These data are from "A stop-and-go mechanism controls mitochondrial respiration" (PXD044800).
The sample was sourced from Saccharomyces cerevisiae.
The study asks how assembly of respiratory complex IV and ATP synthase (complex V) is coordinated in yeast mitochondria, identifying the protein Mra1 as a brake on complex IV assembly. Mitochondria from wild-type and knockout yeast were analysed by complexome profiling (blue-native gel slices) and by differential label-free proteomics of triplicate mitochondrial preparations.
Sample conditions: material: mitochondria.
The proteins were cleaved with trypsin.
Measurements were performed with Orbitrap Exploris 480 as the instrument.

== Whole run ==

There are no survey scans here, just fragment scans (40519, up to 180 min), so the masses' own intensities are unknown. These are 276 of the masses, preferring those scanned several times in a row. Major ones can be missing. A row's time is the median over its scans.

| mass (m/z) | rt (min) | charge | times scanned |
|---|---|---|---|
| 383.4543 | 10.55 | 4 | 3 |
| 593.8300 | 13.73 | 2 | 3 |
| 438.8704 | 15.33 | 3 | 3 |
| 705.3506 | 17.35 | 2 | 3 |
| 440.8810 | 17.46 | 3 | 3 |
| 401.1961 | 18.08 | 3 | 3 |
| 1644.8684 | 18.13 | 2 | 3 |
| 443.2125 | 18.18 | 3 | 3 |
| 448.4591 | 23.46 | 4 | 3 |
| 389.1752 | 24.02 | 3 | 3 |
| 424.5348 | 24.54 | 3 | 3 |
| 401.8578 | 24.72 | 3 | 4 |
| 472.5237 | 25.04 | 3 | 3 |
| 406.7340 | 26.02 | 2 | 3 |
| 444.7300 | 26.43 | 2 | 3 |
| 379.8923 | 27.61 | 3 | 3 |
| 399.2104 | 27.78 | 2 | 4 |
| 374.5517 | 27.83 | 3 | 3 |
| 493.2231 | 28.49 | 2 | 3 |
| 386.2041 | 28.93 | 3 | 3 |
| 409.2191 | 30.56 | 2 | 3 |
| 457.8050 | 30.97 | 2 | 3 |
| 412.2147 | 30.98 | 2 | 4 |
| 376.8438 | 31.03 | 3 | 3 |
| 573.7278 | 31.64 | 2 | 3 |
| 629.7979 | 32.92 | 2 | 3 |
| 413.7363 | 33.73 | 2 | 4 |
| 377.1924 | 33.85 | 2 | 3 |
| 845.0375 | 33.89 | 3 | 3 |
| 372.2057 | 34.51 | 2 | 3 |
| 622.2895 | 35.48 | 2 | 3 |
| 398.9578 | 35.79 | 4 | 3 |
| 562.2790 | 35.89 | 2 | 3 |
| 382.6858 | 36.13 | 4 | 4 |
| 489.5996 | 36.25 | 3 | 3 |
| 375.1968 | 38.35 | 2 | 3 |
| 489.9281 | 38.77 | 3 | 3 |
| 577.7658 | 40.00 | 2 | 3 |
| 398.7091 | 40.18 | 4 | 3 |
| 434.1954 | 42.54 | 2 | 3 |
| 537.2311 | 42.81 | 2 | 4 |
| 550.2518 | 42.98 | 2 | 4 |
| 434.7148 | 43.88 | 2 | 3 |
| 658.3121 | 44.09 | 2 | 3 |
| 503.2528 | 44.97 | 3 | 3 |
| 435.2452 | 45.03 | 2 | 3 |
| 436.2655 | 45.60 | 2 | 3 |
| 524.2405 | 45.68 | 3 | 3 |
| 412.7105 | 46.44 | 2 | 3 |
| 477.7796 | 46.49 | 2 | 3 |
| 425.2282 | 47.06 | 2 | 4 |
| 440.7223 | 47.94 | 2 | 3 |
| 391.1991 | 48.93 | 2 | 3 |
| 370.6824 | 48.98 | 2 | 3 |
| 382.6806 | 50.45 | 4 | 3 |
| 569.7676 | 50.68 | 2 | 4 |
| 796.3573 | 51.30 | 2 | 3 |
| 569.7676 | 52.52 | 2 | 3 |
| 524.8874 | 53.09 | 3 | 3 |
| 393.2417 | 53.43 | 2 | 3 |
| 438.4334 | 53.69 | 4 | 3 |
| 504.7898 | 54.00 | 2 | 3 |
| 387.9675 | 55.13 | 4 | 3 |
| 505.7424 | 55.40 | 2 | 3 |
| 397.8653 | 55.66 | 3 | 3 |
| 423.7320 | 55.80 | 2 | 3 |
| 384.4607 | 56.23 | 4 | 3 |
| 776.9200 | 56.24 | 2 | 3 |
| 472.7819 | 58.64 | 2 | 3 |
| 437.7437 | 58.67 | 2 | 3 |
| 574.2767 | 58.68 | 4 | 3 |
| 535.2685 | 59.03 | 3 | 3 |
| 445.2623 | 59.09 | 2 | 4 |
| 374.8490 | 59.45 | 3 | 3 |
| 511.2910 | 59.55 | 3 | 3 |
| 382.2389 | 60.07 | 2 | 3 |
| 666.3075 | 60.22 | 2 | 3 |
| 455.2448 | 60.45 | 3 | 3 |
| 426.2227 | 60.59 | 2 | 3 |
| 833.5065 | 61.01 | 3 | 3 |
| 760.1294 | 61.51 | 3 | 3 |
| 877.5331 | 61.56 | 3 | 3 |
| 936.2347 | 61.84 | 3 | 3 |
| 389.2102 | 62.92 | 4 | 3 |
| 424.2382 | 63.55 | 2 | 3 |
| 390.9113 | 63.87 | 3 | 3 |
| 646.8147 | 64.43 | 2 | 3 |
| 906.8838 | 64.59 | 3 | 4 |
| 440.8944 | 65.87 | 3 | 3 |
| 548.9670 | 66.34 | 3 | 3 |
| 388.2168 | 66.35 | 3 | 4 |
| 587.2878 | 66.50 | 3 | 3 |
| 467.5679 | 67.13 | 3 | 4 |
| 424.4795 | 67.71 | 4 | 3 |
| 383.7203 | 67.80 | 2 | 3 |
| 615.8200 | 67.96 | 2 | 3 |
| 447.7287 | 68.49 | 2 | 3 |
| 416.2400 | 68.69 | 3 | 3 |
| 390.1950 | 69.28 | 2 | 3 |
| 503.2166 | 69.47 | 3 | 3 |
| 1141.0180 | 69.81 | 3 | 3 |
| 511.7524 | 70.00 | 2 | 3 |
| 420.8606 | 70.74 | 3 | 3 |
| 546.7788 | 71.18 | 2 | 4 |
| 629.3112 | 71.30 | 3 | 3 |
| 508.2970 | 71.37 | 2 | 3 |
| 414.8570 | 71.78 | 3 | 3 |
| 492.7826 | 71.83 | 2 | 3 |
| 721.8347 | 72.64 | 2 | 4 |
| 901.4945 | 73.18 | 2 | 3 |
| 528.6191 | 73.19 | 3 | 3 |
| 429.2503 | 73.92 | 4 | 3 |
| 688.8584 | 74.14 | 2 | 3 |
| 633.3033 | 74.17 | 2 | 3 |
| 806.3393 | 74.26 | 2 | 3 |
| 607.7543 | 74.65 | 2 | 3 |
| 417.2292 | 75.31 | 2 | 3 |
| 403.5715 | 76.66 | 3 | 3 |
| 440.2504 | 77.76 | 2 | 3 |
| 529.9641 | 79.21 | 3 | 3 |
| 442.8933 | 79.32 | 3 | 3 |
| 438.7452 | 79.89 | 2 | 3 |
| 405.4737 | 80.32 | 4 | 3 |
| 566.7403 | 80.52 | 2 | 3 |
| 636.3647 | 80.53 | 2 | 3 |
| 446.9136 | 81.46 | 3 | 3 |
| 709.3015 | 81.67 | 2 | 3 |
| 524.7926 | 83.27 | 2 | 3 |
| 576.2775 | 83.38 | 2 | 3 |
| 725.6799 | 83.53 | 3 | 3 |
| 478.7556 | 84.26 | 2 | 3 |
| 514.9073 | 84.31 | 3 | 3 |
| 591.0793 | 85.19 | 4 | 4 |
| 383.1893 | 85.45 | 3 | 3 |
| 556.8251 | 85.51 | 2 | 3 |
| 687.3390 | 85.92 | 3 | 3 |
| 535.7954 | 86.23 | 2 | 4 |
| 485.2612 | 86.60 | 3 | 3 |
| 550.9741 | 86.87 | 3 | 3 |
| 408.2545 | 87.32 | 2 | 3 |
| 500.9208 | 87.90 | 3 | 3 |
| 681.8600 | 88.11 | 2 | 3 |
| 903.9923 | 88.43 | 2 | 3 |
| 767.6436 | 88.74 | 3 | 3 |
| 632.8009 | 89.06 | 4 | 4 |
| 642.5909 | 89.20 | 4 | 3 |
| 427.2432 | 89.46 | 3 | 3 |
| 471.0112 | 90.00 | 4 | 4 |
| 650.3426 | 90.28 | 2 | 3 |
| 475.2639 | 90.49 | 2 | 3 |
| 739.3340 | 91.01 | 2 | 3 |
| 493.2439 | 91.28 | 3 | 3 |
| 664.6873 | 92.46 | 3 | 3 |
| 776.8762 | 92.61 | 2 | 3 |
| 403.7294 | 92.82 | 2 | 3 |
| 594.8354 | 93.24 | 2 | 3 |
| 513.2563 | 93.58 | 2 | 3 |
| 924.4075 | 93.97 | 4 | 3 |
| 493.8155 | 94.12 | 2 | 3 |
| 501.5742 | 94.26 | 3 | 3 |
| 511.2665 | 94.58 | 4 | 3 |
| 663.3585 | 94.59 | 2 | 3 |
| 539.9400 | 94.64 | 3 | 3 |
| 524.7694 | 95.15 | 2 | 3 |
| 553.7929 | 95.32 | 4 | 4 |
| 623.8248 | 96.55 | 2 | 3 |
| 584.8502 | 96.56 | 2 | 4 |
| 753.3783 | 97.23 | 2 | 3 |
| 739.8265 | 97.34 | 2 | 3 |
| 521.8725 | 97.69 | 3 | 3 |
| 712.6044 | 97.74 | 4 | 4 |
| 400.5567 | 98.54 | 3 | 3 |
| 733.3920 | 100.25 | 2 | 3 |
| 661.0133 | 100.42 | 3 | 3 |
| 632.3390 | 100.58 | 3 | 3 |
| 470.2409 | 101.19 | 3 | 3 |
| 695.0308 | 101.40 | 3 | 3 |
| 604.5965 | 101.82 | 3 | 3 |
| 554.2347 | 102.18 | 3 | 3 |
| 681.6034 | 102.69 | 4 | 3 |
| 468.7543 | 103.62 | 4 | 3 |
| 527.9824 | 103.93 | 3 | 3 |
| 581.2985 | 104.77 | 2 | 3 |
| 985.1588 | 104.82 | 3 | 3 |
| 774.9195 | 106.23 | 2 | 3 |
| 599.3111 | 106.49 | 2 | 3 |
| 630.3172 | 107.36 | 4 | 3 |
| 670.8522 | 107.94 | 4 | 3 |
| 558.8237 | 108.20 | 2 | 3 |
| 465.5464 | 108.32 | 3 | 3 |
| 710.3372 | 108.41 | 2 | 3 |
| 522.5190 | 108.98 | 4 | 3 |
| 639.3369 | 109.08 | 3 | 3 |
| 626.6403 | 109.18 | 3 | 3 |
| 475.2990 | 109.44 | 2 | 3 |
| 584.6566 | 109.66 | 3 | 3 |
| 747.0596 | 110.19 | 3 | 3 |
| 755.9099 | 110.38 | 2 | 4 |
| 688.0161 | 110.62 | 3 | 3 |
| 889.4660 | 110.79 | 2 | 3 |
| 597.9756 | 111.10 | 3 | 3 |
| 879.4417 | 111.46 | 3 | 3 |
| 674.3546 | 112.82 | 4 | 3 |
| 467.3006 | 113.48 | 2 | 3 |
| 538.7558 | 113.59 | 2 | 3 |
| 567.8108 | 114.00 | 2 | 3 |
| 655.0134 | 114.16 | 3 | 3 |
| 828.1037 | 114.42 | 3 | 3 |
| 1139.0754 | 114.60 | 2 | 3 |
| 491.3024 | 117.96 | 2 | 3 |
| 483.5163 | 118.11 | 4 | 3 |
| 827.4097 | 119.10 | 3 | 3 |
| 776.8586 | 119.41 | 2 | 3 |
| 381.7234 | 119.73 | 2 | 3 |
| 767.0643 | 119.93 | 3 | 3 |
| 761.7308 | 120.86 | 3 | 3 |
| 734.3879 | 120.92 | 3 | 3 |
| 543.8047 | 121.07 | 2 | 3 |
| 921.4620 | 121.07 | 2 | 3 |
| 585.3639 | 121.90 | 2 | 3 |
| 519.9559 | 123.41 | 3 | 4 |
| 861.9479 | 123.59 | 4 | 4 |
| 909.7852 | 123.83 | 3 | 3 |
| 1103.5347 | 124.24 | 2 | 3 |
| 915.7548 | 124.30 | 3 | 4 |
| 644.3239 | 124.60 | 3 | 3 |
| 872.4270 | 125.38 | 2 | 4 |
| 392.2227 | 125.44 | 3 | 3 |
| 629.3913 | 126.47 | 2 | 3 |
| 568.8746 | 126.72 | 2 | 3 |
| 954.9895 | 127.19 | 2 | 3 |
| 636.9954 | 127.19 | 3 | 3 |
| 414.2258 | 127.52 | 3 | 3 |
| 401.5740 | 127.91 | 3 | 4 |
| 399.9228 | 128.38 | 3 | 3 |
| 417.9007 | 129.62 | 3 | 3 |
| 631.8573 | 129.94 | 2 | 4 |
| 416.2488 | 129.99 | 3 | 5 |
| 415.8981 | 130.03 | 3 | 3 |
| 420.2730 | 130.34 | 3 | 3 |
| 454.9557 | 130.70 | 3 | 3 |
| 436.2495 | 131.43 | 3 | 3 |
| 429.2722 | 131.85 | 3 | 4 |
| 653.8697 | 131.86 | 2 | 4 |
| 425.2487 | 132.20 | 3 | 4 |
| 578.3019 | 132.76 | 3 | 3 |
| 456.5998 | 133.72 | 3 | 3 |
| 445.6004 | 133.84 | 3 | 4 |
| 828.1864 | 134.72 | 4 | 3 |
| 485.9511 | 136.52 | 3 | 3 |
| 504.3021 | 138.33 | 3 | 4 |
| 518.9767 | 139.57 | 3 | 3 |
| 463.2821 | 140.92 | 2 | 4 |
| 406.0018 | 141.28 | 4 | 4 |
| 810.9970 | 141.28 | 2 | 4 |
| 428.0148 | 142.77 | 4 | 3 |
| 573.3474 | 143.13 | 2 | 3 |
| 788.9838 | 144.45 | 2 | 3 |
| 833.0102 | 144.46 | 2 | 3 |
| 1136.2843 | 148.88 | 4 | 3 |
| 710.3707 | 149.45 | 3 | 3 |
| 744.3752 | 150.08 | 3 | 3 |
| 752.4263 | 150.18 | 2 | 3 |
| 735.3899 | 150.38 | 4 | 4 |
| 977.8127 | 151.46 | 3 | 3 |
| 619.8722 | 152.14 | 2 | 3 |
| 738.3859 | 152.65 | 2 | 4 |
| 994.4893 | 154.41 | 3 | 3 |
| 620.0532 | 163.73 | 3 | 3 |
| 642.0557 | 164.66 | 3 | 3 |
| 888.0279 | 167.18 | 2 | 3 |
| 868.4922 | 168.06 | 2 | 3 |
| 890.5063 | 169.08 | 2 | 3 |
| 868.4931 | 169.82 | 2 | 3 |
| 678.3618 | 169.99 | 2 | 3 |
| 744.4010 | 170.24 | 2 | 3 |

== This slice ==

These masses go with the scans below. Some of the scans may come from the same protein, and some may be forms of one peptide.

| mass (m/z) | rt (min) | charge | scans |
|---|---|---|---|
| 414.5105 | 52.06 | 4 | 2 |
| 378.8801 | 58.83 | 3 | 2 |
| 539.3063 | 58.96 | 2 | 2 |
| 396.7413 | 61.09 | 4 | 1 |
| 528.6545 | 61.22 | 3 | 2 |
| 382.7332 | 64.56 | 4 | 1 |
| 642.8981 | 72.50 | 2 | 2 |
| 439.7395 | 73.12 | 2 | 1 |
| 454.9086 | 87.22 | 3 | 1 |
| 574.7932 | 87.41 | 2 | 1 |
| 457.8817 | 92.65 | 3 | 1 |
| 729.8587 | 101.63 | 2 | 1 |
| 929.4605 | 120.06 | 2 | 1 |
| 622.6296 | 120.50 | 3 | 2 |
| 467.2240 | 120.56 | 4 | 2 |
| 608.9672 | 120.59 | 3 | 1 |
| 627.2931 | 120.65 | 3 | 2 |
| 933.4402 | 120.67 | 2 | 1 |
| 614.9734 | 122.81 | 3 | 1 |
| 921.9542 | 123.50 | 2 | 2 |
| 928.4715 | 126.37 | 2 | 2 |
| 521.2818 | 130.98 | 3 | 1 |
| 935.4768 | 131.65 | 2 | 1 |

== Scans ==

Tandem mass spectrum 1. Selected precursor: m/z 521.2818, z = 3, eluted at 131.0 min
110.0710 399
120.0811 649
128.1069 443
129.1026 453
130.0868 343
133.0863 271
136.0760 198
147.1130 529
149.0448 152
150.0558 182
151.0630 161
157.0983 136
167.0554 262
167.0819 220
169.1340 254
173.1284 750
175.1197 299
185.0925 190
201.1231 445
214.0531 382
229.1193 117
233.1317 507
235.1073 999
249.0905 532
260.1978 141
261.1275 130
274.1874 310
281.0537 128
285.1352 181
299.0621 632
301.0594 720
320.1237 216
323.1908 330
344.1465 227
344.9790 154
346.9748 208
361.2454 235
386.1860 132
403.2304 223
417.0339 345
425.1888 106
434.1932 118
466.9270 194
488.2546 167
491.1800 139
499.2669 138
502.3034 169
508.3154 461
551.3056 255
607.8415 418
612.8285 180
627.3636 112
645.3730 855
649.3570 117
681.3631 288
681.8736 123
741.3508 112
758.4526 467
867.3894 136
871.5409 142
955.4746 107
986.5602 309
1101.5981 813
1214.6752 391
Interpreted peaks: 110.07 -> imm. H | 120.08 -> imm. F | 129.10 -> y1-18 | 130.09 -> y1-17 | 147.11 -> y1 | 173.13 -> a2 | 201.12 -> b2 | 229.12 -> internal-ID | 233.13 -> internal-M(ox)I-28 | 249.09 -> internal-TM(ox) | 260.20 -> y2 | 261.13 -> internal-M(ox)I | 285.14 -> internal-HF | 323.19 -> y5^2 | 344.15 -> internal-IDD | 361.25 -> y3 | 386.19 -> internal-HFT | 491.18 -> internal-M(ox)IDD | 499.27 -> internal-IHFT | 508.32 -> y4 | 551.31 -> y9^2 | 607.84 -> y10^2 | 627.36 -> y5-18 | 645.37 -> y5 | 681.36 -> y11^2 | 758.45 -> y6 | 871.54 -> y7 | 986.56 -> y8 | 1101.60 -> y9 | 1214.68 -> y10
Possible peptides:
1. VTM(ox)IDDLIHFTLK (firm, 99%)
From: Cytochrome b-c1 complex subunit 1, mitochondrial (COR1, P07256)

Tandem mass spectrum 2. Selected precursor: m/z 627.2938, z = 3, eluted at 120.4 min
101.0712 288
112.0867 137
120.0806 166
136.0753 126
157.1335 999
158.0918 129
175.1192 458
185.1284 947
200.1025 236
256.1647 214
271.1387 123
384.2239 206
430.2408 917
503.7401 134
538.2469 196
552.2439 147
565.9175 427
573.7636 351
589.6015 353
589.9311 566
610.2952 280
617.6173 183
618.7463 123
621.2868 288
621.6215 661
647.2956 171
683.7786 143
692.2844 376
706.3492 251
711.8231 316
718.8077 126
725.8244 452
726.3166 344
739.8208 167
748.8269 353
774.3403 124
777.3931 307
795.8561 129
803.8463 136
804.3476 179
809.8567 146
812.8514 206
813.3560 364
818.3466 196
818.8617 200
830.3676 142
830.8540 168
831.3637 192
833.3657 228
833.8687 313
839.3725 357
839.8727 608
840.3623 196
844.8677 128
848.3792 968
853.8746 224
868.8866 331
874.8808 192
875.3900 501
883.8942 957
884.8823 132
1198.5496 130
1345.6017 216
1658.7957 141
Interpreted peaks: -
Possible peptides: not identified

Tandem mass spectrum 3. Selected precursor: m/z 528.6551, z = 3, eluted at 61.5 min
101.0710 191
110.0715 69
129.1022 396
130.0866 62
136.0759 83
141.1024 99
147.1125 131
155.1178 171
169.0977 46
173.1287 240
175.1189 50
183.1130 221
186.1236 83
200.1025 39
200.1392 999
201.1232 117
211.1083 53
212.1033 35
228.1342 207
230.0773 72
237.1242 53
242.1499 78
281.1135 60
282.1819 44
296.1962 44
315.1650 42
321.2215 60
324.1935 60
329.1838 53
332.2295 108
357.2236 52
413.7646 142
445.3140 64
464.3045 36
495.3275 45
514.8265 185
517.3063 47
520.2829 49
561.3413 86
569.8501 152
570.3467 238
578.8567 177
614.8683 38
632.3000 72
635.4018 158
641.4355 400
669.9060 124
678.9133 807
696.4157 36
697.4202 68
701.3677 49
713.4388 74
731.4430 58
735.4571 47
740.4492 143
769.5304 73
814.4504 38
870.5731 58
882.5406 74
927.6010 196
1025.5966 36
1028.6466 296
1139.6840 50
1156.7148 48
Interpreted peaks: 101.07 -> imm. Q | 129.10 -> y1-18 | 130.09 -> y1-17 | 147.11 -> y1 | 173.13 -> internal-LS-28 | 183.11 -> internal-LS-18 | 200.14 -> a2 | 201.12 -> internal-LS | 211.11 -> b2-17 | 228.13 -> b2 | 242.15 -> internal-LQ | 315.17 -> b3 | 321.22 -> y5^2 | 329.18 -> internal-SLQ | 332.23 -> y2 | 445.31 -> y3 | 464.30 -> y8^2 | 495.33 -> internal-PVLK(cam) | 514.83 -> y9^2 | 569.85 -> y10-18^2 | 570.35 -> y10-17^2 | 578.86 -> y10^2 | 635.40 -> y11^2 | 641.44 -> y5 | 669.91 -> y12-18^2 | 678.91 -> y12^2 | 735.46 -> y13^2 | 769.53 -> y6 | 870.57 -> y7 | 927.60 -> y8 | 1028.65 -> y9 | 1139.68 -> y10-17 | 1156.71 -> y10
Possible peptides:
1. NLSLQTGTKPVLK(cam)K (good, 90%)
From: Cytochrome b-c1 complex subunit 1, mitochondrial (COR1, P07256)

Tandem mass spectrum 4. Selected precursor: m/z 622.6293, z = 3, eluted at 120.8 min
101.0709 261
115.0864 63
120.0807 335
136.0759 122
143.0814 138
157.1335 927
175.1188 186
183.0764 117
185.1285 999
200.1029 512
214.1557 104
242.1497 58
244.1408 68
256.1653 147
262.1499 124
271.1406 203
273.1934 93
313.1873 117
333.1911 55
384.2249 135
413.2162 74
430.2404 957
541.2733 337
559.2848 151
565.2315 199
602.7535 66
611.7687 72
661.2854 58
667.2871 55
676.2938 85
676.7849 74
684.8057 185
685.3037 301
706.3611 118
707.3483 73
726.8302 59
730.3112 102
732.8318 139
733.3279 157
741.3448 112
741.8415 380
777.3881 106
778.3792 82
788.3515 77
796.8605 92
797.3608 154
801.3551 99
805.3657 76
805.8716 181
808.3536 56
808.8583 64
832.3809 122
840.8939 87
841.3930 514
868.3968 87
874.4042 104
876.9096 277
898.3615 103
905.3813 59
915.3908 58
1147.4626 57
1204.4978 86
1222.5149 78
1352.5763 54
Interpreted peaks: 101.07 -> imm. Q | 115.09 -> internal-AA-28 | 120.08 -> imm. F | 136.08 -> imm. Y | 143.08 -> internal-AA | 157.13 -> a2 | 175.12 -> y1 | 185.13 -> b2 | 200.10 -> internal-AQ | 214.16 -> internal-QI-28 | 242.15 -> internal-QI | 244.14 -> y2-18 | 256.17 -> b3 | 262.15 -> y2 | 271.14 -> internal-AAQ | 313.19 -> internal-AQI | 333.19 -> y3 | 384.22 -> b4 | 413.22 -> y4-17 | 430.24 -> y4 | 565.23 -> y5-18 | 602.75 -> y11-18^2 | 611.77 -> y11^2 | 676.29 -> y12-18^2 | 676.78 -> y12-17^2 | 685.30 -> y12^2 | 730.31 -> y6 | 732.83 -> y13-18^2 | 733.33 -> y13-17^2 | 741.84 -> y13^2 | 796.86 -> y14-18^2 | 797.36 -> y14-17^2 | 801.36 -> y7 | 805.87 -> y14^2 | 832.38 -> y15-18^2 | 841.39 -> y15^2 | 868.40 -> y16-17^2 | 876.91 -> y16^2 | 898.36 -> y8-17 | 915.39 -> y8 | 1147.46 -> y10-18 | 1204.50 -> y11-18 | 1222.51 -> y11 | 1352.58 -> y12-17
Possible peptides:
1. LAAQIFGSYNAFEPASR + an aluminium ion in place of three protons (+23.958 Da) (site open) (good, 90%)
From: Cytochrome b-c1 complex subunit 1, mitochondrial (COR1, P07256)

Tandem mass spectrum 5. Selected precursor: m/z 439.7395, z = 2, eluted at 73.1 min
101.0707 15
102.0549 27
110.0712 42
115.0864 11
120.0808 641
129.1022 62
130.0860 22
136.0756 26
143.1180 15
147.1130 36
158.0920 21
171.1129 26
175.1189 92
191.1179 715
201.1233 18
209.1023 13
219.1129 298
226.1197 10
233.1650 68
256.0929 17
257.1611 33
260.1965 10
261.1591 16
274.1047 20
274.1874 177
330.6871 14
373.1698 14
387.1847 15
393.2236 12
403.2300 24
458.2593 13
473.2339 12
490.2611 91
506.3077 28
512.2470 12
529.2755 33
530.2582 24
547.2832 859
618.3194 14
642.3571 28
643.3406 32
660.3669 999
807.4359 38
Interpreted peaks: 102.05 -> imm. E | 120.08 -> imm. F | 143.12 -> internal-LG-28 | 158.09 -> y1-17 | 171.11 -> internal-LG | 175.12 -> y1 | 191.12 -> a2 | 219.11 -> b2 | 233.17 -> internal-FL-28 | 256.09 -> internal-GSE-18 | 257.16 -> y2-17 | 261.16 -> internal-FL | 274.10 -> internal-GSE | 274.19 -> y2 | 330.69 -> y6^2 | 373.17 -> internal-GSEV | 387.18 -> internal-LGSE | 403.23 -> y3 | 473.23 -> y4-17 | 490.26 -> y4 | 529.28 -> y5-18 | 530.26 -> y5-17 | 547.28 -> y5 | 642.36 -> y6-18 | 643.34 -> y6-17 | 660.37 -> y6 | 807.44 -> y7
Possible peptides:
1. AFLGSEVR (firm, 99%)
From: Cytochrome b-c1 complex subunit 1, mitochondrial (COR1, P07256)

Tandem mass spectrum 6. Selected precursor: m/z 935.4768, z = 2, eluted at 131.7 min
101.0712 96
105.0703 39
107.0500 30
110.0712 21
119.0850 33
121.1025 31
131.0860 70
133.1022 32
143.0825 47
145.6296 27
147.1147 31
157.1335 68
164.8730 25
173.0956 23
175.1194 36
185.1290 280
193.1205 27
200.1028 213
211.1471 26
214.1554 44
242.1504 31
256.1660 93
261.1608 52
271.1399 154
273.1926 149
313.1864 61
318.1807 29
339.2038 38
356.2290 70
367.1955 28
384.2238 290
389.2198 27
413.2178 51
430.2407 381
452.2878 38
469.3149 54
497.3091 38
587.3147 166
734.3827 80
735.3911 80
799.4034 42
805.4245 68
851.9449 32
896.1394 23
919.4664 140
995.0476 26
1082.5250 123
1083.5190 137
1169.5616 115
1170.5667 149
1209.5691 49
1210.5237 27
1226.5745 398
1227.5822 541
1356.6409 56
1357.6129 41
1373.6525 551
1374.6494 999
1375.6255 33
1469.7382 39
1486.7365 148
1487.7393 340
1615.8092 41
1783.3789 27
Against scan 4, the neutral mass is about 4.07 Da heavier. Recurring here: scan 4's b2, b3 and b4. Shifted by that mass: that scan's y6 to 734.38, y7 to 805.42, y8 to 919.47, y11 to 1226.57.
Interpreted peaks: 101.07 -> imm. Q | 157.13 -> a2 | 185.13 -> b2 | 256.17 -> b3 | 271.14 -> internal-AAQ | 313.19 -> internal-AQI | 318.18 -> internal-IFG | 356.23 -> a4 | 367.20 -> b4-17 | 384.22 -> b4 | 389.22 -> internal-QIF | 469.31 -> a5 | 497.31 -> b5 | 587.31 -> y5 | 734.38 -> y6 | 805.42 -> y7 | 919.47 -> y8 | 1082.53 -> y9 | 1083.52 -> y9 13C | 1169.56 -> y10 | 1170.57 -> y10 13C | 1226.57 -> y11 | 1227.58 -> y11 13C | 1373.65 -> y12 | 1486.74 -> y13
Possible peptides:
1. LAAQIFGSYNAFE(me)PASR(me) (good, 85%)
From: Cytochrome b-c1 complex subunit 1, mitochondrial (COR1, P07256)

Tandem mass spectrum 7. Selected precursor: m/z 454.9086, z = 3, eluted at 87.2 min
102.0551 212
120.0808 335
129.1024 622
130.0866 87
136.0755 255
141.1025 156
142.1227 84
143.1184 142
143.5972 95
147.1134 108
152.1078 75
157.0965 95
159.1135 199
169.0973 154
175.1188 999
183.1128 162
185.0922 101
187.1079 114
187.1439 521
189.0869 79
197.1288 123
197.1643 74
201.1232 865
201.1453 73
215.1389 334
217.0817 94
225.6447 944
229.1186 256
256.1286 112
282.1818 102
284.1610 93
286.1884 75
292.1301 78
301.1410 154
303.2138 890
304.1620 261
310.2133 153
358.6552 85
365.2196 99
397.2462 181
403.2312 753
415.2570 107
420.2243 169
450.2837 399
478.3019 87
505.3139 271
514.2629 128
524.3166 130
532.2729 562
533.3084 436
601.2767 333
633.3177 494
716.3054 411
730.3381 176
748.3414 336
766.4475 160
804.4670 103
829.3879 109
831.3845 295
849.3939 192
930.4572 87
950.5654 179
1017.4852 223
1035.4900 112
Interpreted peaks: 102.06 -> imm. E | 175.12 -> y1 | 187.14 -> a2 | 197.13 -> b2-18 | 215.14 -> b2 | 304.16 -> y2 | 310.21 -> b3-18 | 397.25 -> b4-18 | 403.23 -> y3 | 415.26 -> b4 | 514.26 -> y4-18 | 532.27 -> y4 | 633.32 -> y5 | 730.34 -> y6-18 | 748.34 -> y6 | 831.38 -> y7-18 | 849.39 -> y7 | 930.46 -> y8-18 | 1017.49 -> y9-18 | 1035.49 -> y9
Possible peptides:
1. LTISVTDTEVER (firm, 99%)
From: Cytochrome b-c1 complex subunit 1, mitochondrial (COR1, P07256)

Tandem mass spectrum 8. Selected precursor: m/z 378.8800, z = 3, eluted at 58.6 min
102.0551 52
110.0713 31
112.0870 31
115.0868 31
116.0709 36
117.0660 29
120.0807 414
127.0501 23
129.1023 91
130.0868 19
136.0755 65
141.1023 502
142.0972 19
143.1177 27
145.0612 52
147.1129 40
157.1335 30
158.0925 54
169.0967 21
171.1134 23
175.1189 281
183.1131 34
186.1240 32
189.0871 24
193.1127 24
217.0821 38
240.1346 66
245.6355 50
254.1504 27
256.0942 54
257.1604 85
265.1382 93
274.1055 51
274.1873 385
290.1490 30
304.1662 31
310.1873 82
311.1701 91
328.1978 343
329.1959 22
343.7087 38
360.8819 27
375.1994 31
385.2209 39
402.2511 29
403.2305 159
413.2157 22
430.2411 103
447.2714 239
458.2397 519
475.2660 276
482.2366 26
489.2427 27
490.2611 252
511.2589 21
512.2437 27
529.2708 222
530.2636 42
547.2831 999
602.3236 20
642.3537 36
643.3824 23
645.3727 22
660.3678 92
Against scan 5, this peptide measures about 256.15 Da heavier. The peaks in common include that scan's y1, y2, y3, y4, y5 and y6. Moved by the same mass: that scan's b2 to 475.27 (b4 here).
Interpreted peaks: 102.06 -> imm. E | 112.09 -> imm. R-17 | 117.07 -> internal-GS-28 | 120.08 -> b2-18^2 | 127.05 -> internal-GS-18 | 143.12 -> internal-LG-28 | 145.06 -> internal-GS | 158.09 -> y1-17 | 171.11 -> internal-LG | 175.12 -> y1 | 186.12 -> b1 | 189.09 -> internal-SE-28 | 193.11 -> y3-18^2 | 217.08 -> internal-SE | 240.13 -> b2-17 | 245.64 -> y4^2 | 256.09 -> internal-GSE-18 | 257.16 -> b2 | 265.14 -> y5-18^2 | 274.11 -> internal-GSE | 274.19 -> y2 | 290.15 -> internal-AAF | 310.19 -> b3-18 | 311.17 -> b3-17 | 328.20 -> b3 | 385.22 -> y3-18 | 403.23 -> y3 | 447.27 -> a4 | 458.24 -> b4-17 | 475.27 -> b4 | 490.26 -> y4 | 529.27 -> y5-18 | 547.28 -> y5 | 642.35 -> y6-18 | 645.37 -> b6 | 660.37 -> y6
Possible peptides:
1. (cam)-KAAFLGSEVR (tentative, 60%)
2. K(cam)AAFLGSEVR (speculative, 25%)
From: Cytochrome b-c1 complex subunit 1, mitochondrial (COR1, P07256)

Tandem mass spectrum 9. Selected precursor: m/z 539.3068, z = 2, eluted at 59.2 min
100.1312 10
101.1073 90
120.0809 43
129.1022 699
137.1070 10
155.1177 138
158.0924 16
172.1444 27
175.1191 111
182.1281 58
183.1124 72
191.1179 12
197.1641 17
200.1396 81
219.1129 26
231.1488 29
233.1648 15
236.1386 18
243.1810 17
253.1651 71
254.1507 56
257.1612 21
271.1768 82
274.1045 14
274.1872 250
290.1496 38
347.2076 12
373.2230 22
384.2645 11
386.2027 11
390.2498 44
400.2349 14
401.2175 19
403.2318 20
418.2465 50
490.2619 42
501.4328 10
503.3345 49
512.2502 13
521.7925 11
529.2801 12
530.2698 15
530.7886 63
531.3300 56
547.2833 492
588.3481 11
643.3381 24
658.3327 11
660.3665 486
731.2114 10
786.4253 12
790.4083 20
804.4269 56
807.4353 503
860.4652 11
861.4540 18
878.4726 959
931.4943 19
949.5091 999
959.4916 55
Compared with scan 5, this peptide measures about 199.13 Da heavier. The peaks in common include that scan's y1, y2, y3, y4, y5, y6 and y7. Moved by the same mass: that scan's b2 to 418.25 (b4 here).
Interpreted peaks: 101.11 -> a1 | 120.08 -> imm. F | 158.09 -> y1-17 | 172.14 -> a2 | 175.12 -> y1 | 182.13 -> b2-18 | 183.11 -> b2-17 | 191.12 -> internal-AF-28 | 200.14 -> b2 | 219.11 -> internal-AF | 243.18 -> a3 | 253.17 -> b3-18 | 254.15 -> b3-17 | 257.16 -> y2-17 | 271.18 -> b3 | 274.10 -> internal-GSE | 274.19 -> y2 | 290.15 -> internal-AAF | 386.20 -> y3-17 | 390.25 -> a4 | 400.23 -> b4-18 | 401.22 -> b4-17 | 403.23 -> y3 | 418.25 -> b4 | 490.26 -> y4 | 503.33 -> a5 | 530.79 -> prec-17^2 | 531.33 -> b5 | 547.28 -> y5 | 588.35 -> b6 | 643.34 -> y6-17 | 660.37 -> y6 | 790.41 -> y7-17 | 804.43 -> b8 | 807.44 -> y7 | 860.47 -> y8-18 | 861.45 -> y8-17 | 878.47 -> y8 | 931.49 -> y9-18 | 949.51 -> y9
Possible peptides:
1. KAAFLGSEVR (firm, 99%)
From: Cytochrome b-c1 complex subunit 1, mitochondrial (COR1, P07256)

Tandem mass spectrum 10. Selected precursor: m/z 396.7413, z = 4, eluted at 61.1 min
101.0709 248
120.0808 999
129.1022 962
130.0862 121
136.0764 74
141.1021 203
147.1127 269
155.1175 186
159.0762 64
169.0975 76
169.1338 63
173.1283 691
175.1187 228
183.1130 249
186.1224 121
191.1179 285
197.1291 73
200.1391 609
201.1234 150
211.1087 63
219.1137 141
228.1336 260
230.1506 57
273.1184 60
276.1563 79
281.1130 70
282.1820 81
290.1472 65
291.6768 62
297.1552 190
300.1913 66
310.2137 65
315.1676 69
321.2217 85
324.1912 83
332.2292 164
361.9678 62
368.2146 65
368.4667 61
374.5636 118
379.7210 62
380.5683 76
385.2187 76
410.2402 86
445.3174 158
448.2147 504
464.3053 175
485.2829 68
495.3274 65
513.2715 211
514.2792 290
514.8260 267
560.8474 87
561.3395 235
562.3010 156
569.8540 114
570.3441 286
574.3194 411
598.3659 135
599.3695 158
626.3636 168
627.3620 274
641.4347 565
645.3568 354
Same neutral mass as scan 3, at another charge and at about the same time. Recurring here: scan 3's b3, y1, y2, y3, y5, y5^2, y8^2 and y9^2.
Interpreted peaks: 101.07 -> imm. Q | 129.10 -> y1-18 | 130.09 -> y1-17 | 147.11 -> y1 | 200.14 -> a2 | 211.11 -> b2-17 | 228.13 -> b2 | 297.16 -> b3-18 | 310.21 -> internal-PVL | 315.17 -> b3 | 321.22 -> y5^2 | 332.23 -> y2 | 410.24 -> b4-18 | 445.32 -> y3 | 464.31 -> y8^2 | 495.33 -> internal-PVLK(cam) | 514.83 -> y9^2 | 569.85 -> y10-18^2 | 570.34 -> y10-17^2 | 641.43 -> y5
Possible peptides:
1. NLSLQTGTKPVLK(cam)K (good, 90%)
From: Cytochrome b-c1 complex subunit 1, mitochondrial (COR1, P07256)

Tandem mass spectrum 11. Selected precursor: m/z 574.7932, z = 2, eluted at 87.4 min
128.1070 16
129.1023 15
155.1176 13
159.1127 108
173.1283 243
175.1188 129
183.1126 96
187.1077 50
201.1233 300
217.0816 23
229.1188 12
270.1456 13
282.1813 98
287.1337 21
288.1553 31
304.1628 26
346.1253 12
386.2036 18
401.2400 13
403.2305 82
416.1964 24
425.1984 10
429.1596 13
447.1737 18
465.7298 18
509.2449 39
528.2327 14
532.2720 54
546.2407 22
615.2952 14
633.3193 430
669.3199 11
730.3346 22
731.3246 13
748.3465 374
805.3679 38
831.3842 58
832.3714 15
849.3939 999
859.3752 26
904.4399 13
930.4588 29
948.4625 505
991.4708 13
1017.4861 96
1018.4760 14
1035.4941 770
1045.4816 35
Against scan 7, this peptide measures about 214.13 Da lighter. The peaks in common include that scan's y1, y2, y3, y4, y5, y6, y7 and y9. Shifted by that mass: scan 7's b4 to 201.12 (b2 here).
Interpreted peaks: 159.11 -> internal-SV-28 | 173.13 -> a2 | 175.12 -> y1 | 183.11 -> b2-18 | 187.11 -> internal-SV | 201.12 -> b2 | 217.08 -> internal-TD | 229.12 -> internal-EV | 270.15 -> internal-SVT-18 | 282.18 -> b3-18 | 287.13 -> y2-17 | 288.16 -> internal-SVT | 304.16 -> y2 | 346.13 -> internal-DTE | 386.20 -> y3-17 | 401.24 -> b4 | 403.23 -> y3 | 416.20 -> y7-18^2 | 425.20 -> y7^2 | 447.17 -> internal-TDTE | 465.73 -> y8-18^2 | 509.24 -> y9-18^2 | 532.27 -> y4 | 633.32 -> y5 | 730.33 -> y6-18 | 731.32 -> y6-17 | 748.35 -> y6 | 831.38 -> y7-18 | 832.37 -> y7-17 | 849.39 -> y7 | 930.46 -> y8-18 | 948.46 -> y8 | 1017.49 -> y9-18 | 1018.48 -> y9-17 | 1035.49 -> y9
Possible peptides:
1. ISVTDTEVER (firm, 99%)
From: Cytochrome b-c1 complex subunit 1, mitochondrial (COR1, P07256)

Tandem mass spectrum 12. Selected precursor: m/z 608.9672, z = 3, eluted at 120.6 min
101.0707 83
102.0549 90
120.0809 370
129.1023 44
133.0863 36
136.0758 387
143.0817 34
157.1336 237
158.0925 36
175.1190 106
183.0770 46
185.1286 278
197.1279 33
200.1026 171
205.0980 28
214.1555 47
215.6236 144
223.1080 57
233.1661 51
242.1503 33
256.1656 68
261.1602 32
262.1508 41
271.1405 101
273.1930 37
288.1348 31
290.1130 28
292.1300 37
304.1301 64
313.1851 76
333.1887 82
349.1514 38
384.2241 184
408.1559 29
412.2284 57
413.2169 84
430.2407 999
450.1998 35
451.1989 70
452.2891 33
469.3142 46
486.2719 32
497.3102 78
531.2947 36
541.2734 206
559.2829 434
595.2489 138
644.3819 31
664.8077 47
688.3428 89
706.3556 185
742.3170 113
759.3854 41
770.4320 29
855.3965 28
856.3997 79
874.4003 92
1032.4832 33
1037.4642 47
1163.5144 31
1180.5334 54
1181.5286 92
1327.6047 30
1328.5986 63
Against scan 4, the neutral mass is about 40.99 Da lighter. The peaks in common include that scan's b2, b3, b4, y1, y2, y3 and y4. Moved by the same mass, divided by the ion's charge: that scan's y8 to 874.40, y11 to 1181.53, y12^2 to 664.81, y16^2 to 856.40.
Interpreted peaks: 101.07 -> imm. Q | 102.05 -> imm. E | 120.08 -> imm. F | 136.08 -> imm. Y | 143.08 -> internal-AA | 157.13 -> a2 | 158.09 -> y1-17 | 175.12 -> y1 | 185.13 -> b2 | 200.10 -> internal-AQ | 205.10 -> internal-FG | 214.16 -> internal-QI-28 | 215.62 -> y4^2 | 233.17 -> internal-IF-28 | 242.15 -> internal-QI | 256.17 -> b3 | 261.16 -> internal-IF | 262.15 -> y2 | 271.14 -> y5-18^2 | 292.13 -> internal-FGS | 313.19 -> internal-AQI | 333.19 -> y3 | 384.22 -> b4 | 412.23 -> y4-18 | 413.22 -> y4-17 | 430.24 -> y4 | 469.31 -> a5 | 497.31 -> b5 | 541.27 -> y5-18 | 559.28 -> y5 | 644.38 -> b6 | 664.81 -> y12^2 | 688.34 -> y6-18 | 706.36 -> y6 | 759.39 -> y7-18 | 770.43 -> b8-18 | 856.40 -> y16^2 | 874.40 -> y8 | 1037.46 -> y9 | 1163.51 -> y11-18 | 1181.53 -> y11 | 1328.60 -> y12
Possible peptides:
1. LAAQIFGSYN(-nh3)AFEPASR (fair, 75%)
From: Cytochrome b-c1 complex subunit 1, mitochondrial (COR1, P07256), if the peptide is right

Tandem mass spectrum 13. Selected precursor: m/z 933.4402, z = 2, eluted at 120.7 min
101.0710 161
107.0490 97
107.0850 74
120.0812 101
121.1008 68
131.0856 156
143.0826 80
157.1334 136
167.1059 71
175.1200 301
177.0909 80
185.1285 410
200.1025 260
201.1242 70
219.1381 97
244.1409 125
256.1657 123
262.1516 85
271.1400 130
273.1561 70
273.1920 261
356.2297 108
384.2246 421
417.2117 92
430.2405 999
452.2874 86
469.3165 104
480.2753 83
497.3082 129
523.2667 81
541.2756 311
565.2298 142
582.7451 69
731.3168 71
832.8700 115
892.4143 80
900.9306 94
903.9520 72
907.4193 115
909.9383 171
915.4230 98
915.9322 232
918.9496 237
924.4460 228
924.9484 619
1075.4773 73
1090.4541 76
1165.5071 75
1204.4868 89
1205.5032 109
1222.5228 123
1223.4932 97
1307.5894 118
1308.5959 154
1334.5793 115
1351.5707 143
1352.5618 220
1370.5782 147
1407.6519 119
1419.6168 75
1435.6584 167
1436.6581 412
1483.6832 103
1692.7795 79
Same neutral mass as scan 4, in a different charge state and at about the same time. Shared peaks include that scan's b2, b3, b4, y1, y2, y4 and y11.
Interpreted peaks: 101.07 -> imm. Q | 120.08 -> imm. F | 143.08 -> internal-AA | 157.13 -> a2 | 175.12 -> y1 | 185.13 -> b2 | 200.10 -> internal-AQ | 244.14 -> y2-18 | 256.17 -> b3 | 262.15 -> y2 | 271.14 -> internal-AAQ | 356.23 -> a4 | 384.22 -> b4 | 430.24 -> y4 | 469.32 -> a5 | 480.28 -> b5-17 | 497.31 -> b5 | 565.23 -> y5-18 | 832.87 -> y15-17^2 | 924.45 -> prec-18^2 | 1204.49 -> y11-18 | 1222.52 -> y11 | 1351.57 -> y12-18 | 1352.56 -> y12-17 | 1419.62 -> b13-17 | 1436.66 -> b13
Possible peptides:
1. LAAQIFGSYNAFEPASR, carrying an aluminium ion in place of three protons (+23.958 Da) at an undetermined site (good, 90%)
From: Cytochrome b-c1 complex subunit 1, mitochondrial (COR1, P07256)

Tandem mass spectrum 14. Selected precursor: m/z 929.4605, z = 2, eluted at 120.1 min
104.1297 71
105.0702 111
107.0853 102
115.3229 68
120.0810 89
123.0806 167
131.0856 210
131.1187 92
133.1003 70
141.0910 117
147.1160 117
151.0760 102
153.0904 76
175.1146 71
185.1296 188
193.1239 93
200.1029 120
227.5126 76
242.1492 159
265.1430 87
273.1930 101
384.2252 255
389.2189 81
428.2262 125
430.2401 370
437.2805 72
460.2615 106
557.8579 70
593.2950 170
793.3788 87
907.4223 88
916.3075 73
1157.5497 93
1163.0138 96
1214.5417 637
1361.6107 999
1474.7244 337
Interpreted peaks: -
Possible peptides: unassigned

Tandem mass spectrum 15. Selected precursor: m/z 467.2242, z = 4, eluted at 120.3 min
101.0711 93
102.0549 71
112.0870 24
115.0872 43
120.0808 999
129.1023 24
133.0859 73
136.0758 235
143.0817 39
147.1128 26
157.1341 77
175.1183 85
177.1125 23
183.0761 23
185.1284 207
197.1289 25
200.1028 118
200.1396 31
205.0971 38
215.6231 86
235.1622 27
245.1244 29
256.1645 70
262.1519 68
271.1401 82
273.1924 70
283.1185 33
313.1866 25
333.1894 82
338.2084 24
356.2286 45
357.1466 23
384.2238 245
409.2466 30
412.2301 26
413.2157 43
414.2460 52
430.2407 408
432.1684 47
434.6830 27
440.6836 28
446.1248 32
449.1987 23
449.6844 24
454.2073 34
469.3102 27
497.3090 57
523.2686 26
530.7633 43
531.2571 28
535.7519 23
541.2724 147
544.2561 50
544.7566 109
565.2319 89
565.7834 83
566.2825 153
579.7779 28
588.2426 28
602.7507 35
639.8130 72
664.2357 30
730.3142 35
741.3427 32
Same neutral mass as scan 4, in a different charge state and at about the same time. Shared peaks include that scan's b2, b3, b4, y1, y2, y3, y4 and y6.
Interpreted peaks: 101.07 -> imm. Q | 112.09 -> imm. R-17 | 115.09 -> internal-AA-28 | 120.08 -> imm. F | 136.08 -> imm. Y | 143.08 -> internal-AA | 157.13 -> a2 | 175.12 -> y1 | 185.13 -> b2 | 200.10 -> internal-AQ | 205.10 -> internal-FG | 215.62 -> y4^2 | 245.12 -> y2-17 | 256.16 -> b3 | 262.15 -> y2 | 271.14 -> internal-AAQ | 283.12 -> y5-18^2 | 313.19 -> internal-AQI | 333.19 -> y3 | 356.23 -> a4 | 357.15 -> y6-17^2 | 384.22 -> b4 | 412.23 -> y4-18 | 413.22 -> y4-17 | 430.24 -> y4 | 449.20 -> y8-18^2 | 449.68 -> y8-17^2 | 469.31 -> a5 | 497.31 -> b5 | 565.23 -> y5-18 | 602.75 -> y11-18^2 | 730.31 -> y6
Possible peptides:
1. LAAQIFGSYNAFEPASR and an aluminium ion in place of three protons (+23.958 Da), position not fixed by the fragments (good, 90%)
From: Cytochrome b-c1 complex subunit 1, mitochondrial (COR1, P07256)

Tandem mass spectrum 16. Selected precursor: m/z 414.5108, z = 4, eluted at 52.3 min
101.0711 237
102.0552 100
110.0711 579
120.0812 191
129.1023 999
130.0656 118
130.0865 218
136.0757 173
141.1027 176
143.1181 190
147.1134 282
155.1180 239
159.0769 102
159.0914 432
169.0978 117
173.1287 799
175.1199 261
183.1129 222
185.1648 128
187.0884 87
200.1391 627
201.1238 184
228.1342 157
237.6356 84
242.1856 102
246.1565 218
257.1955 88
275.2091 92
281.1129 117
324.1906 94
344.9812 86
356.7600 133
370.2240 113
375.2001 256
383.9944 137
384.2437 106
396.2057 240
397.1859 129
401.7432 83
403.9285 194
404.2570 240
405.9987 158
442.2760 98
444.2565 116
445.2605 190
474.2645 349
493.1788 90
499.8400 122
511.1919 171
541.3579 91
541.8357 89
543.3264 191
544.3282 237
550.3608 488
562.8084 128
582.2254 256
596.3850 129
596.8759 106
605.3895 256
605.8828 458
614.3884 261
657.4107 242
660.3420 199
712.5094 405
Relative to scan 3, the neutral mass is about 71.07 Da heavier. Shared peaks include that scan's b2 and y1. Shifted by that mass, divided by the ion's charge: scan 3's y5 to 712.51 (y6 here), y5^2 to 356.76 (y6^2 here), y8^2 to 499.84 (y9^2 here), y9^2 to 550.36 (y10^2 here), y10^2 to 614.39 (y11^2 here).
Interpreted peaks: 101.07 -> imm. Q | 129.10 -> y1-18 | 130.09 -> y1-17 | 147.11 -> y1 | 200.14 -> a2 | 228.13 -> b2 | 257.20 -> y2-18 | 275.21 -> y2 | 356.76 -> y6^2 | 499.84 -> y9^2 | 541.36 -> y10-18^2 | 550.36 -> y10^2 | 605.39 -> y11-18^2 | 605.88 -> y11-17^2 | 614.39 -> y11^2 | 712.51 -> y6
Possible peptides:
1. NLSLQTGTKPVLKKK (firm, 99%)
From: Cytochrome b-c1 complex subunit 1, mitochondrial (COR1, P07256)

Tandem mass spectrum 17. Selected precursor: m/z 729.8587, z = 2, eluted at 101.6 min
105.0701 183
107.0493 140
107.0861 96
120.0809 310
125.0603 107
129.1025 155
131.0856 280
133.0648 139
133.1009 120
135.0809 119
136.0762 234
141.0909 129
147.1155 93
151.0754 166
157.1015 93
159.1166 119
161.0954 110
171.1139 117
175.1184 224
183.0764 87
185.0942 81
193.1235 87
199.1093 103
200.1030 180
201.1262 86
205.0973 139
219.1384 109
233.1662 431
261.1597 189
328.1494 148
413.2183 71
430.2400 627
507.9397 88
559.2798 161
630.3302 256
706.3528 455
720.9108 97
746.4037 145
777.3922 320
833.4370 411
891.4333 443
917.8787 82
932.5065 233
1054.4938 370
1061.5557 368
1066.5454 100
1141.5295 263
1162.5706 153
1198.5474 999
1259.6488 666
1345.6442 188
Interpreted peaks: 120.08 -> imm. F | 136.08 -> imm. Y | 175.12 -> y1 | 205.10 -> internal-FG | 233.17 -> a2 | 261.16 -> b2 | 413.22 -> y4-17 | 430.24 -> y4 | 559.28 -> y5 | 706.35 -> y6 | 777.39 -> y7 | 891.43 -> y8 | 1054.49 -> y9 | 1141.53 -> y10 | 1198.55 -> y11
Possible peptides:
1. IFGSYNAFEPASR (good, 90%)
From: Cytochrome b-c1 complex subunit 1, mitochondrial (COR1, P07256)

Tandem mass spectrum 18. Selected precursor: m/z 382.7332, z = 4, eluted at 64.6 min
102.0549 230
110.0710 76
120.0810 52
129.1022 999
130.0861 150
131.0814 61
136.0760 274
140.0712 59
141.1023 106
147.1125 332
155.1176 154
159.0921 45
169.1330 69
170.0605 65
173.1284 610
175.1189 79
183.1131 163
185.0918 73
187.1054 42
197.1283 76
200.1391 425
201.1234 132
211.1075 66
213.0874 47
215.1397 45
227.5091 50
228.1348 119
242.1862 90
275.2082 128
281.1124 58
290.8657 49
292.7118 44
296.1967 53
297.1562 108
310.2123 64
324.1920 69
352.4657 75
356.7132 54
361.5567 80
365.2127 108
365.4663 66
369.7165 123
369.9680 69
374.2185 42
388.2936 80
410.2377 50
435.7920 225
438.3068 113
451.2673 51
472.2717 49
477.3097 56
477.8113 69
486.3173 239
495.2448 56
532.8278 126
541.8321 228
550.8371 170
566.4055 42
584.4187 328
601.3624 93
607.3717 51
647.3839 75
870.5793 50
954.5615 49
Against scan 3, this peptide measures about 56.04 Da lighter. The peaks in common include scan 3's b2 and y1. Shifted by that mass, divided by the ion's charge: scan 3's y10^2 to 550.84, y11^2 to 607.37.
Interpreted peaks: 129.10 -> y1-18 | 130.09 -> y1-17 | 147.11 -> y1 | 200.14 -> a2 | 211.11 -> b2-17 | 228.13 -> b2 | 275.21 -> y2 | 290.87 -> y8^3 | 292.71 -> y5^2 | 297.16 -> b3-18 | 310.21 -> internal-PVL | 388.29 -> y3 | 410.24 -> b4-18 | 435.79 -> y8^2 | 438.31 -> internal-KPVL | 477.31 -> y9-18^2 | 477.81 -> y9-17^2 | 486.32 -> y9^2 | 541.83 -> y10-18^2 | 550.84 -> y10^2 | 584.42 -> y5 | 607.37 -> y11^2 | 870.58 -> y8
Possible peptides:
1. NLSLQ(deam)TGTKPVLKK (firm, 99%)
From: Cytochrome b-c1 complex subunit 1, mitochondrial (COR1, P07256)

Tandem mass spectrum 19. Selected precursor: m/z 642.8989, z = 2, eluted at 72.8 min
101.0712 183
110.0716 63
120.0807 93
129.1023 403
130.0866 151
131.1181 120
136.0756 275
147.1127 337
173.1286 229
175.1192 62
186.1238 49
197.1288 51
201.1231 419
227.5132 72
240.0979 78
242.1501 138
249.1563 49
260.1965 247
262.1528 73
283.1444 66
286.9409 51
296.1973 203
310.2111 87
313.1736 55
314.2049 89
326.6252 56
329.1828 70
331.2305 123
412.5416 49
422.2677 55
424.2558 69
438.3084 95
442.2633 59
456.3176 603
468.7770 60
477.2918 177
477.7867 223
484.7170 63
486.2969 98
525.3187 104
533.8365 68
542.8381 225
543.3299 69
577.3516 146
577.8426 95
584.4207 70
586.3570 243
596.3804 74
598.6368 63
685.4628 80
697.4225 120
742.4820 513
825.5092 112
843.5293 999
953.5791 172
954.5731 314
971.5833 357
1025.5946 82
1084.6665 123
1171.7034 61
Interpreted peaks: 101.07 -> imm. Q | 129.10 -> y1-18 | 130.09 -> y1-17 | 147.11 -> y1 | 173.13 -> a2 | 197.13 -> internal-PV | 201.12 -> b2 | 242.15 -> internal-LQ | 260.20 -> y2 | 296.20 -> b3-18 | 310.21 -> internal-PVL | 314.20 -> b3 | 329.18 -> internal-SLQ | 422.27 -> y8^2 | 424.26 -> b4-18 | 438.31 -> y4-18 | 442.26 -> b4 | 456.32 -> y4 | 477.29 -> y9-18^2 | 477.79 -> y9-17^2 | 486.30 -> y9^2 | 533.84 -> y10-18^2 | 542.84 -> y10^2 | 577.35 -> y11-18^2 | 577.84 -> y11-17^2 | 586.36 -> y11^2 | 685.46 -> y6 | 742.48 -> y7 | 825.51 -> y8-18 | 843.53 -> y8 | 953.58 -> y9-18 | 971.58 -> y9 | 1025.59 -> b10 | 1084.67 -> y10 | 1171.70 -> y11
Possible peptides:
1. LSLQTGTKPVLK (firm, 99%)
From: Cytochrome b-c1 complex subunit 1, mitochondrial (COR1, P07256)

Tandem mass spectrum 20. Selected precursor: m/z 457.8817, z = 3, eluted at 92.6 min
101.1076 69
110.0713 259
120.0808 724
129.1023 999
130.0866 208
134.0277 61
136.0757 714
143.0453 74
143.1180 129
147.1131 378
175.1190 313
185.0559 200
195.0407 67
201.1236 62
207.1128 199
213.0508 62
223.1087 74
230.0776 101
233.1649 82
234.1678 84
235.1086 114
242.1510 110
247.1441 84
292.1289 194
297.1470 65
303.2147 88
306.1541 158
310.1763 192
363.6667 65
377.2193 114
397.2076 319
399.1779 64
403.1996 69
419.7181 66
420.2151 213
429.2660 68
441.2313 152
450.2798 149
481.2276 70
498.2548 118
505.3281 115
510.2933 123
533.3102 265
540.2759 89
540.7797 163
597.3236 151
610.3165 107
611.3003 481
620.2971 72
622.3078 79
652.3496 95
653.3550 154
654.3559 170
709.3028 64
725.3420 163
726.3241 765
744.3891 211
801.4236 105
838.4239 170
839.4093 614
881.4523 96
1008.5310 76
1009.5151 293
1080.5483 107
Interpreted peaks: 101.11 -> imm. K | 110.07 -> imm. H | 120.08 -> imm. F | 129.10 -> y1-18 | 130.09 -> y1-17 | 136.08 -> imm. Y | 147.11 -> y1 | 213.05 -> b2-17 | 230.08 -> b2 | 310.18 -> y2 | 397.21 -> y3 | 399.18 -> internal-FNH | 441.23 -> y7^2 | 498.25 -> y8^2 | 510.29 -> y4 | 597.32 -> y5 | 620.30 -> y10-17^2 | 744.39 -> y6 | 881.45 -> y7
Possible peptides:
1. DNFNHFSLSYK (firm, 99%)
From: Cytochrome b-c1 complex subunit 1, mitochondrial (COR1, P07256)

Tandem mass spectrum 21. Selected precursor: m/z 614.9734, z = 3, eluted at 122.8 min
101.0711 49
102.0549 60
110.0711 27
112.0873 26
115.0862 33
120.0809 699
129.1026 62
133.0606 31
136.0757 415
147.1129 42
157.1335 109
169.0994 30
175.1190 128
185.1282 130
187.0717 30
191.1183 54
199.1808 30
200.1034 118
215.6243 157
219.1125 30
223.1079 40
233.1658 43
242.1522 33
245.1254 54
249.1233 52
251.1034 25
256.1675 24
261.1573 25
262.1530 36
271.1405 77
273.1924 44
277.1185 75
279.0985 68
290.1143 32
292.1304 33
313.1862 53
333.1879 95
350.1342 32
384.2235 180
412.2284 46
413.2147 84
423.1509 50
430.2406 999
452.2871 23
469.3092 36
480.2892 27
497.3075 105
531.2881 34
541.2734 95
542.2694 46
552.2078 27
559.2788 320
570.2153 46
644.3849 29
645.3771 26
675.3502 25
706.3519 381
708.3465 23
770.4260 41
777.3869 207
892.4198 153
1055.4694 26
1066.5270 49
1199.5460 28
Compared with scan 13, this peptide measures about 22.97 Da lighter. Shared peaks include that scan's b2, b3, b4, b5, y1, y2 and y4. Moved by the same mass: scan 13's y11 to 1199.55.
Interpreted peaks: 101.07 -> imm. Q | 102.05 -> imm. E | 112.09 -> imm. R-17 | 120.08 -> imm. F | 136.08 -> imm. Y | 157.13 -> a2 | 175.12 -> y1 | 185.13 -> b2 | 187.07 -> internal-N(deam)A | 191.12 -> internal-AF-28 | 200.10 -> internal-AQ | 215.62 -> y4^2 | 219.11 -> internal-AF | 223.11 -> internal-SY-28 | 233.17 -> internal-IF-28 | 242.15 -> internal-QI | 245.13 -> y2-17 | 249.12 -> internal-FE-28 | 251.10 -> internal-SY | 256.17 -> b3 | 261.16 -> internal-IF | 262.15 -> y2 | 271.14 -> y5-18^2 | 277.12 -> internal-FE | 279.10 -> internal-YN(deam) | 292.13 -> internal-FGS | 313.19 -> internal-AQI | 333.19 -> y3 | 350.13 -> internal-YN(deam)A | 384.22 -> b4 | 412.23 -> y4-18 | 413.21 -> y4-17 | 423.15 -> internal-GSYN(deam) | 430.24 -> y4 | 480.29 -> b5-17 | 497.31 -> b5 | 541.27 -> y5-18 | 559.28 -> y5 | 644.38 -> b6 | 706.35 -> y6 | 770.43 -> b8-18 | 777.39 -> y7 | 892.42 -> y8 | 1055.47 -> y9 | 1066.53 -> b10 | 1199.55 -> y11
Possible peptides:
1. LAAQIFGSYN(deam)AFEPASR (firm, 99%)
From: Cytochrome b-c1 complex subunit 1, mitochondrial (COR1, P07256)

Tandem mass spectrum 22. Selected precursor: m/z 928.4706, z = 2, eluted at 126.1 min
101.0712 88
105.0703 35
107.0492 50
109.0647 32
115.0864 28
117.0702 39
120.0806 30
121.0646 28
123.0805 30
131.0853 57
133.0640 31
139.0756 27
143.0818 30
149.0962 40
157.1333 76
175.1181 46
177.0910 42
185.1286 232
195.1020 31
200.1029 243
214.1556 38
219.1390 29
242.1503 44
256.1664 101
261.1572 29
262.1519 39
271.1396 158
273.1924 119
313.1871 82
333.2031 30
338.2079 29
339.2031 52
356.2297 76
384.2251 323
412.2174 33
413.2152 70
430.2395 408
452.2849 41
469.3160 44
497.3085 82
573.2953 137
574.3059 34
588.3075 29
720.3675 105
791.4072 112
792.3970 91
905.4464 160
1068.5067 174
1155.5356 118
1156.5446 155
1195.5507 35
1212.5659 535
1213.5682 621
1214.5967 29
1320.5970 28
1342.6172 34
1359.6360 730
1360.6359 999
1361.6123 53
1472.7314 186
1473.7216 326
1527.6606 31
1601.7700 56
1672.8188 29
Relative to scan 6, this peptide measures about 14.01 Da lighter. Shared peaks include scan 6's b2, b3, b4 and b5. Shifted by that mass: scan 6's y5 to 573.30, y6 to 720.37, y7 to 791.41, y8 to 905.45, y9 to 1068.51.
Interpreted peaks: 101.07 -> imm. Q | 115.09 -> internal-AA-28 | 120.08 -> imm. F | 143.08 -> internal-AA | 157.13 -> a2 | 175.12 -> y1 | 185.13 -> b2 | 200.10 -> internal-AQ | 214.16 -> internal-QI-28 | 242.15 -> internal-QI | 256.17 -> b3 | 262.15 -> y2 | 271.14 -> internal-AAQ | 313.19 -> internal-AQI | 356.23 -> a4 | 384.23 -> b4 | 413.22 -> y4-17 | 430.24 -> y4 | 469.32 -> a5 | 497.31 -> b5 | 573.30 -> y5 | 720.37 -> y6 | 791.41 -> y7 | 905.45 -> y8 | 1068.51 -> y9 | 1155.54 -> y10 | 1156.54 -> y10 13C | 1195.55 -> y11-17 | 1212.57 -> y11 | 1213.57 -> y11 13C | 1342.62 -> y12-17 | 1359.64 -> y12 | 1360.64 -> y12 13C | 1472.73 -> y13
Possible peptides:
1. LAAQIFGSYNAFE(me)PASR (good, 90%)
From: Cytochrome b-c1 complex subunit 1, mitochondrial (COR1, P07256)

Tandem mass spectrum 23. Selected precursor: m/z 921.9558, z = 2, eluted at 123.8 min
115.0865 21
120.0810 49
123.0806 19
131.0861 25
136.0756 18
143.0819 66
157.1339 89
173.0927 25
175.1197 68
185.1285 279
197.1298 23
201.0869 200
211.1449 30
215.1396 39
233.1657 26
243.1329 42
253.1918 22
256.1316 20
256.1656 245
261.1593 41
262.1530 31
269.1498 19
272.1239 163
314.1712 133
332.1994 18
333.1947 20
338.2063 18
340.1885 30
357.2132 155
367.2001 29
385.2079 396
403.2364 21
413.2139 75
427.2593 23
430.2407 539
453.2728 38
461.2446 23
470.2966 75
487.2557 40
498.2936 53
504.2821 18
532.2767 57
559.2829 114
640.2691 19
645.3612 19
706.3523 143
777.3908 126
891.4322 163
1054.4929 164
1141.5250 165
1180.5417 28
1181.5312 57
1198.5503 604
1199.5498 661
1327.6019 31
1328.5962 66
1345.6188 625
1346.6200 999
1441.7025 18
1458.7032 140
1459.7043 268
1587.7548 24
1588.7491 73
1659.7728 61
Same neutral mass as scan 21, at another charge. A modification may sit on another residue here, which would move the fragments between the two sites. Recurring here: scan 21's b2, b3, y1, y2, y4, y5, y6 and y7.
Interpreted peaks: 115.09 -> internal-AA-28 | 120.08 -> imm. F | 136.08 -> imm. Y | 143.08 -> internal-AA | 157.13 -> a2 | 173.09 -> internal-AQ(deam)-28 | 175.12 -> y1 | 185.13 -> b2 | 201.09 -> internal-AQ(deam) | 215.14 -> internal-Q(deam)I-28 | 233.17 -> internal-IF-28 | 243.13 -> internal-Q(deam)I | 256.13 -> internal-PAS | 256.17 -> b3 | 261.16 -> internal-IF | 262.15 -> y2 | 272.12 -> internal-AAQ(deam) | 314.17 -> internal-AQ(deam)I | 357.21 -> a4 | 367.20 -> b4-18 | 385.21 -> b4 | 413.21 -> y4-17 | 430.24 -> y4 | 470.30 -> a5 | 498.29 -> b5 | 559.28 -> y5 | 645.36 -> b6 | 706.35 -> y6 | 777.39 -> y7 | 891.43 -> y8 | 1054.49 -> y9 | 1141.53 -> y10 | 1180.54 -> y11-18 | 1181.53 -> y11-17 | 1198.55 -> y11 | 1199.55 -> y11 13C | 1327.60 -> y12-18 | 1328.60 -> y12-17 | 1345.62 -> y12 | 1346.62 -> y12 13C | 1458.70 -> y13 | 1587.75 -> y14
Possible peptides:
1. LAAQ(deam)IFGSYNAFEPASR (firm, 99%)
From: Cytochrome b-c1 complex subunit 1, mitochondrial (COR1, P07256)

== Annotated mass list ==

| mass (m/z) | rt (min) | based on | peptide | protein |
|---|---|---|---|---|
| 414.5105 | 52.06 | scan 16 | NLSLQTGTKPVLKKK | COR1 |
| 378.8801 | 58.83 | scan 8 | (cam)-KAAFLGSEVR (site uncertain) | COR1 |
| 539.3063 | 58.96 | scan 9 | KAAFLGSEVR | COR1 |
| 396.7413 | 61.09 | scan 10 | NLSLQTGTKPVLK(cam)K | COR1 |
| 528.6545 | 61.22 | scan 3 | NLSLQTGTKPVLK(cam)K | COR1 |
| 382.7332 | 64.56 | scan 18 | NLSLQ(deam)TGTKPVLKK | COR1 |
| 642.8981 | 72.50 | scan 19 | LSLQTGTKPVLK | COR1 |
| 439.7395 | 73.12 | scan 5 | AFLGSEVR | COR1 |
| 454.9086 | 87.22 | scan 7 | LTISVTDTEVER | COR1 |
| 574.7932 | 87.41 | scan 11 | ISVTDTEVER | COR1 |
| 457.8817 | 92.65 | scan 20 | DNFNHFSLSYK | COR1 |
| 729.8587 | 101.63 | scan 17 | IFGSYNAFEPASR | COR1 |
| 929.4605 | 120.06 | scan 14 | unassigned | - |
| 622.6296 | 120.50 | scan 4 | LAAQIFGSYNAFEPASR, carrying an aluminium ion in place of three protons (+23.958 Da) at an undetermined site | COR1 |
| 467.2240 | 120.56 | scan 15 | LAAQIFGSYNAFEPASR with an aluminium ion in place of three protons (+23.958 Da) (unlocalised) | COR1 |
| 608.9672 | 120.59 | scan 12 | LAAQIFGSYN(-nh3)AFEPASR (uncertain) | COR1, if the peptide is right |
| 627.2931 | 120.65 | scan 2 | unassigned | - |
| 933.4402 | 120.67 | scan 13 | LAAQIFGSYNAFEPASR and an aluminium ion in place of three protons (+23.958 Da), position not fixed by the fragments | COR1 |
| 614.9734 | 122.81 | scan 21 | LAAQIFGSYN(deam)AFEPASR | COR1 |
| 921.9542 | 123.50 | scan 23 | LAAQ(deam)IFGSYNAFEPASR | COR1 |
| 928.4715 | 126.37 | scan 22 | LAAQIFGSYNAFE(me)PASR | COR1 |
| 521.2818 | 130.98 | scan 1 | VTM(ox)IDDLIHFTLK | COR1 |
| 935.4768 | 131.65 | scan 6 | LAAQIFGSYNAFE(me)PASR(me) | COR1 |

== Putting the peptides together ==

- Scans 1, 3, 4, 5, 6, 7, 8, 9, 10, 11, 13, 15, 16, 17, 18, 19, 20, 21, 22 and 23: 11 peptides of Cytochrome b-c1 complex subunit 1, mitochondrial (COR1, P07256). These scans cover residues 227-250, 280-296, 313-323, 337-349 and 354-365 of its 457 residues. Scan 12 may belong here too.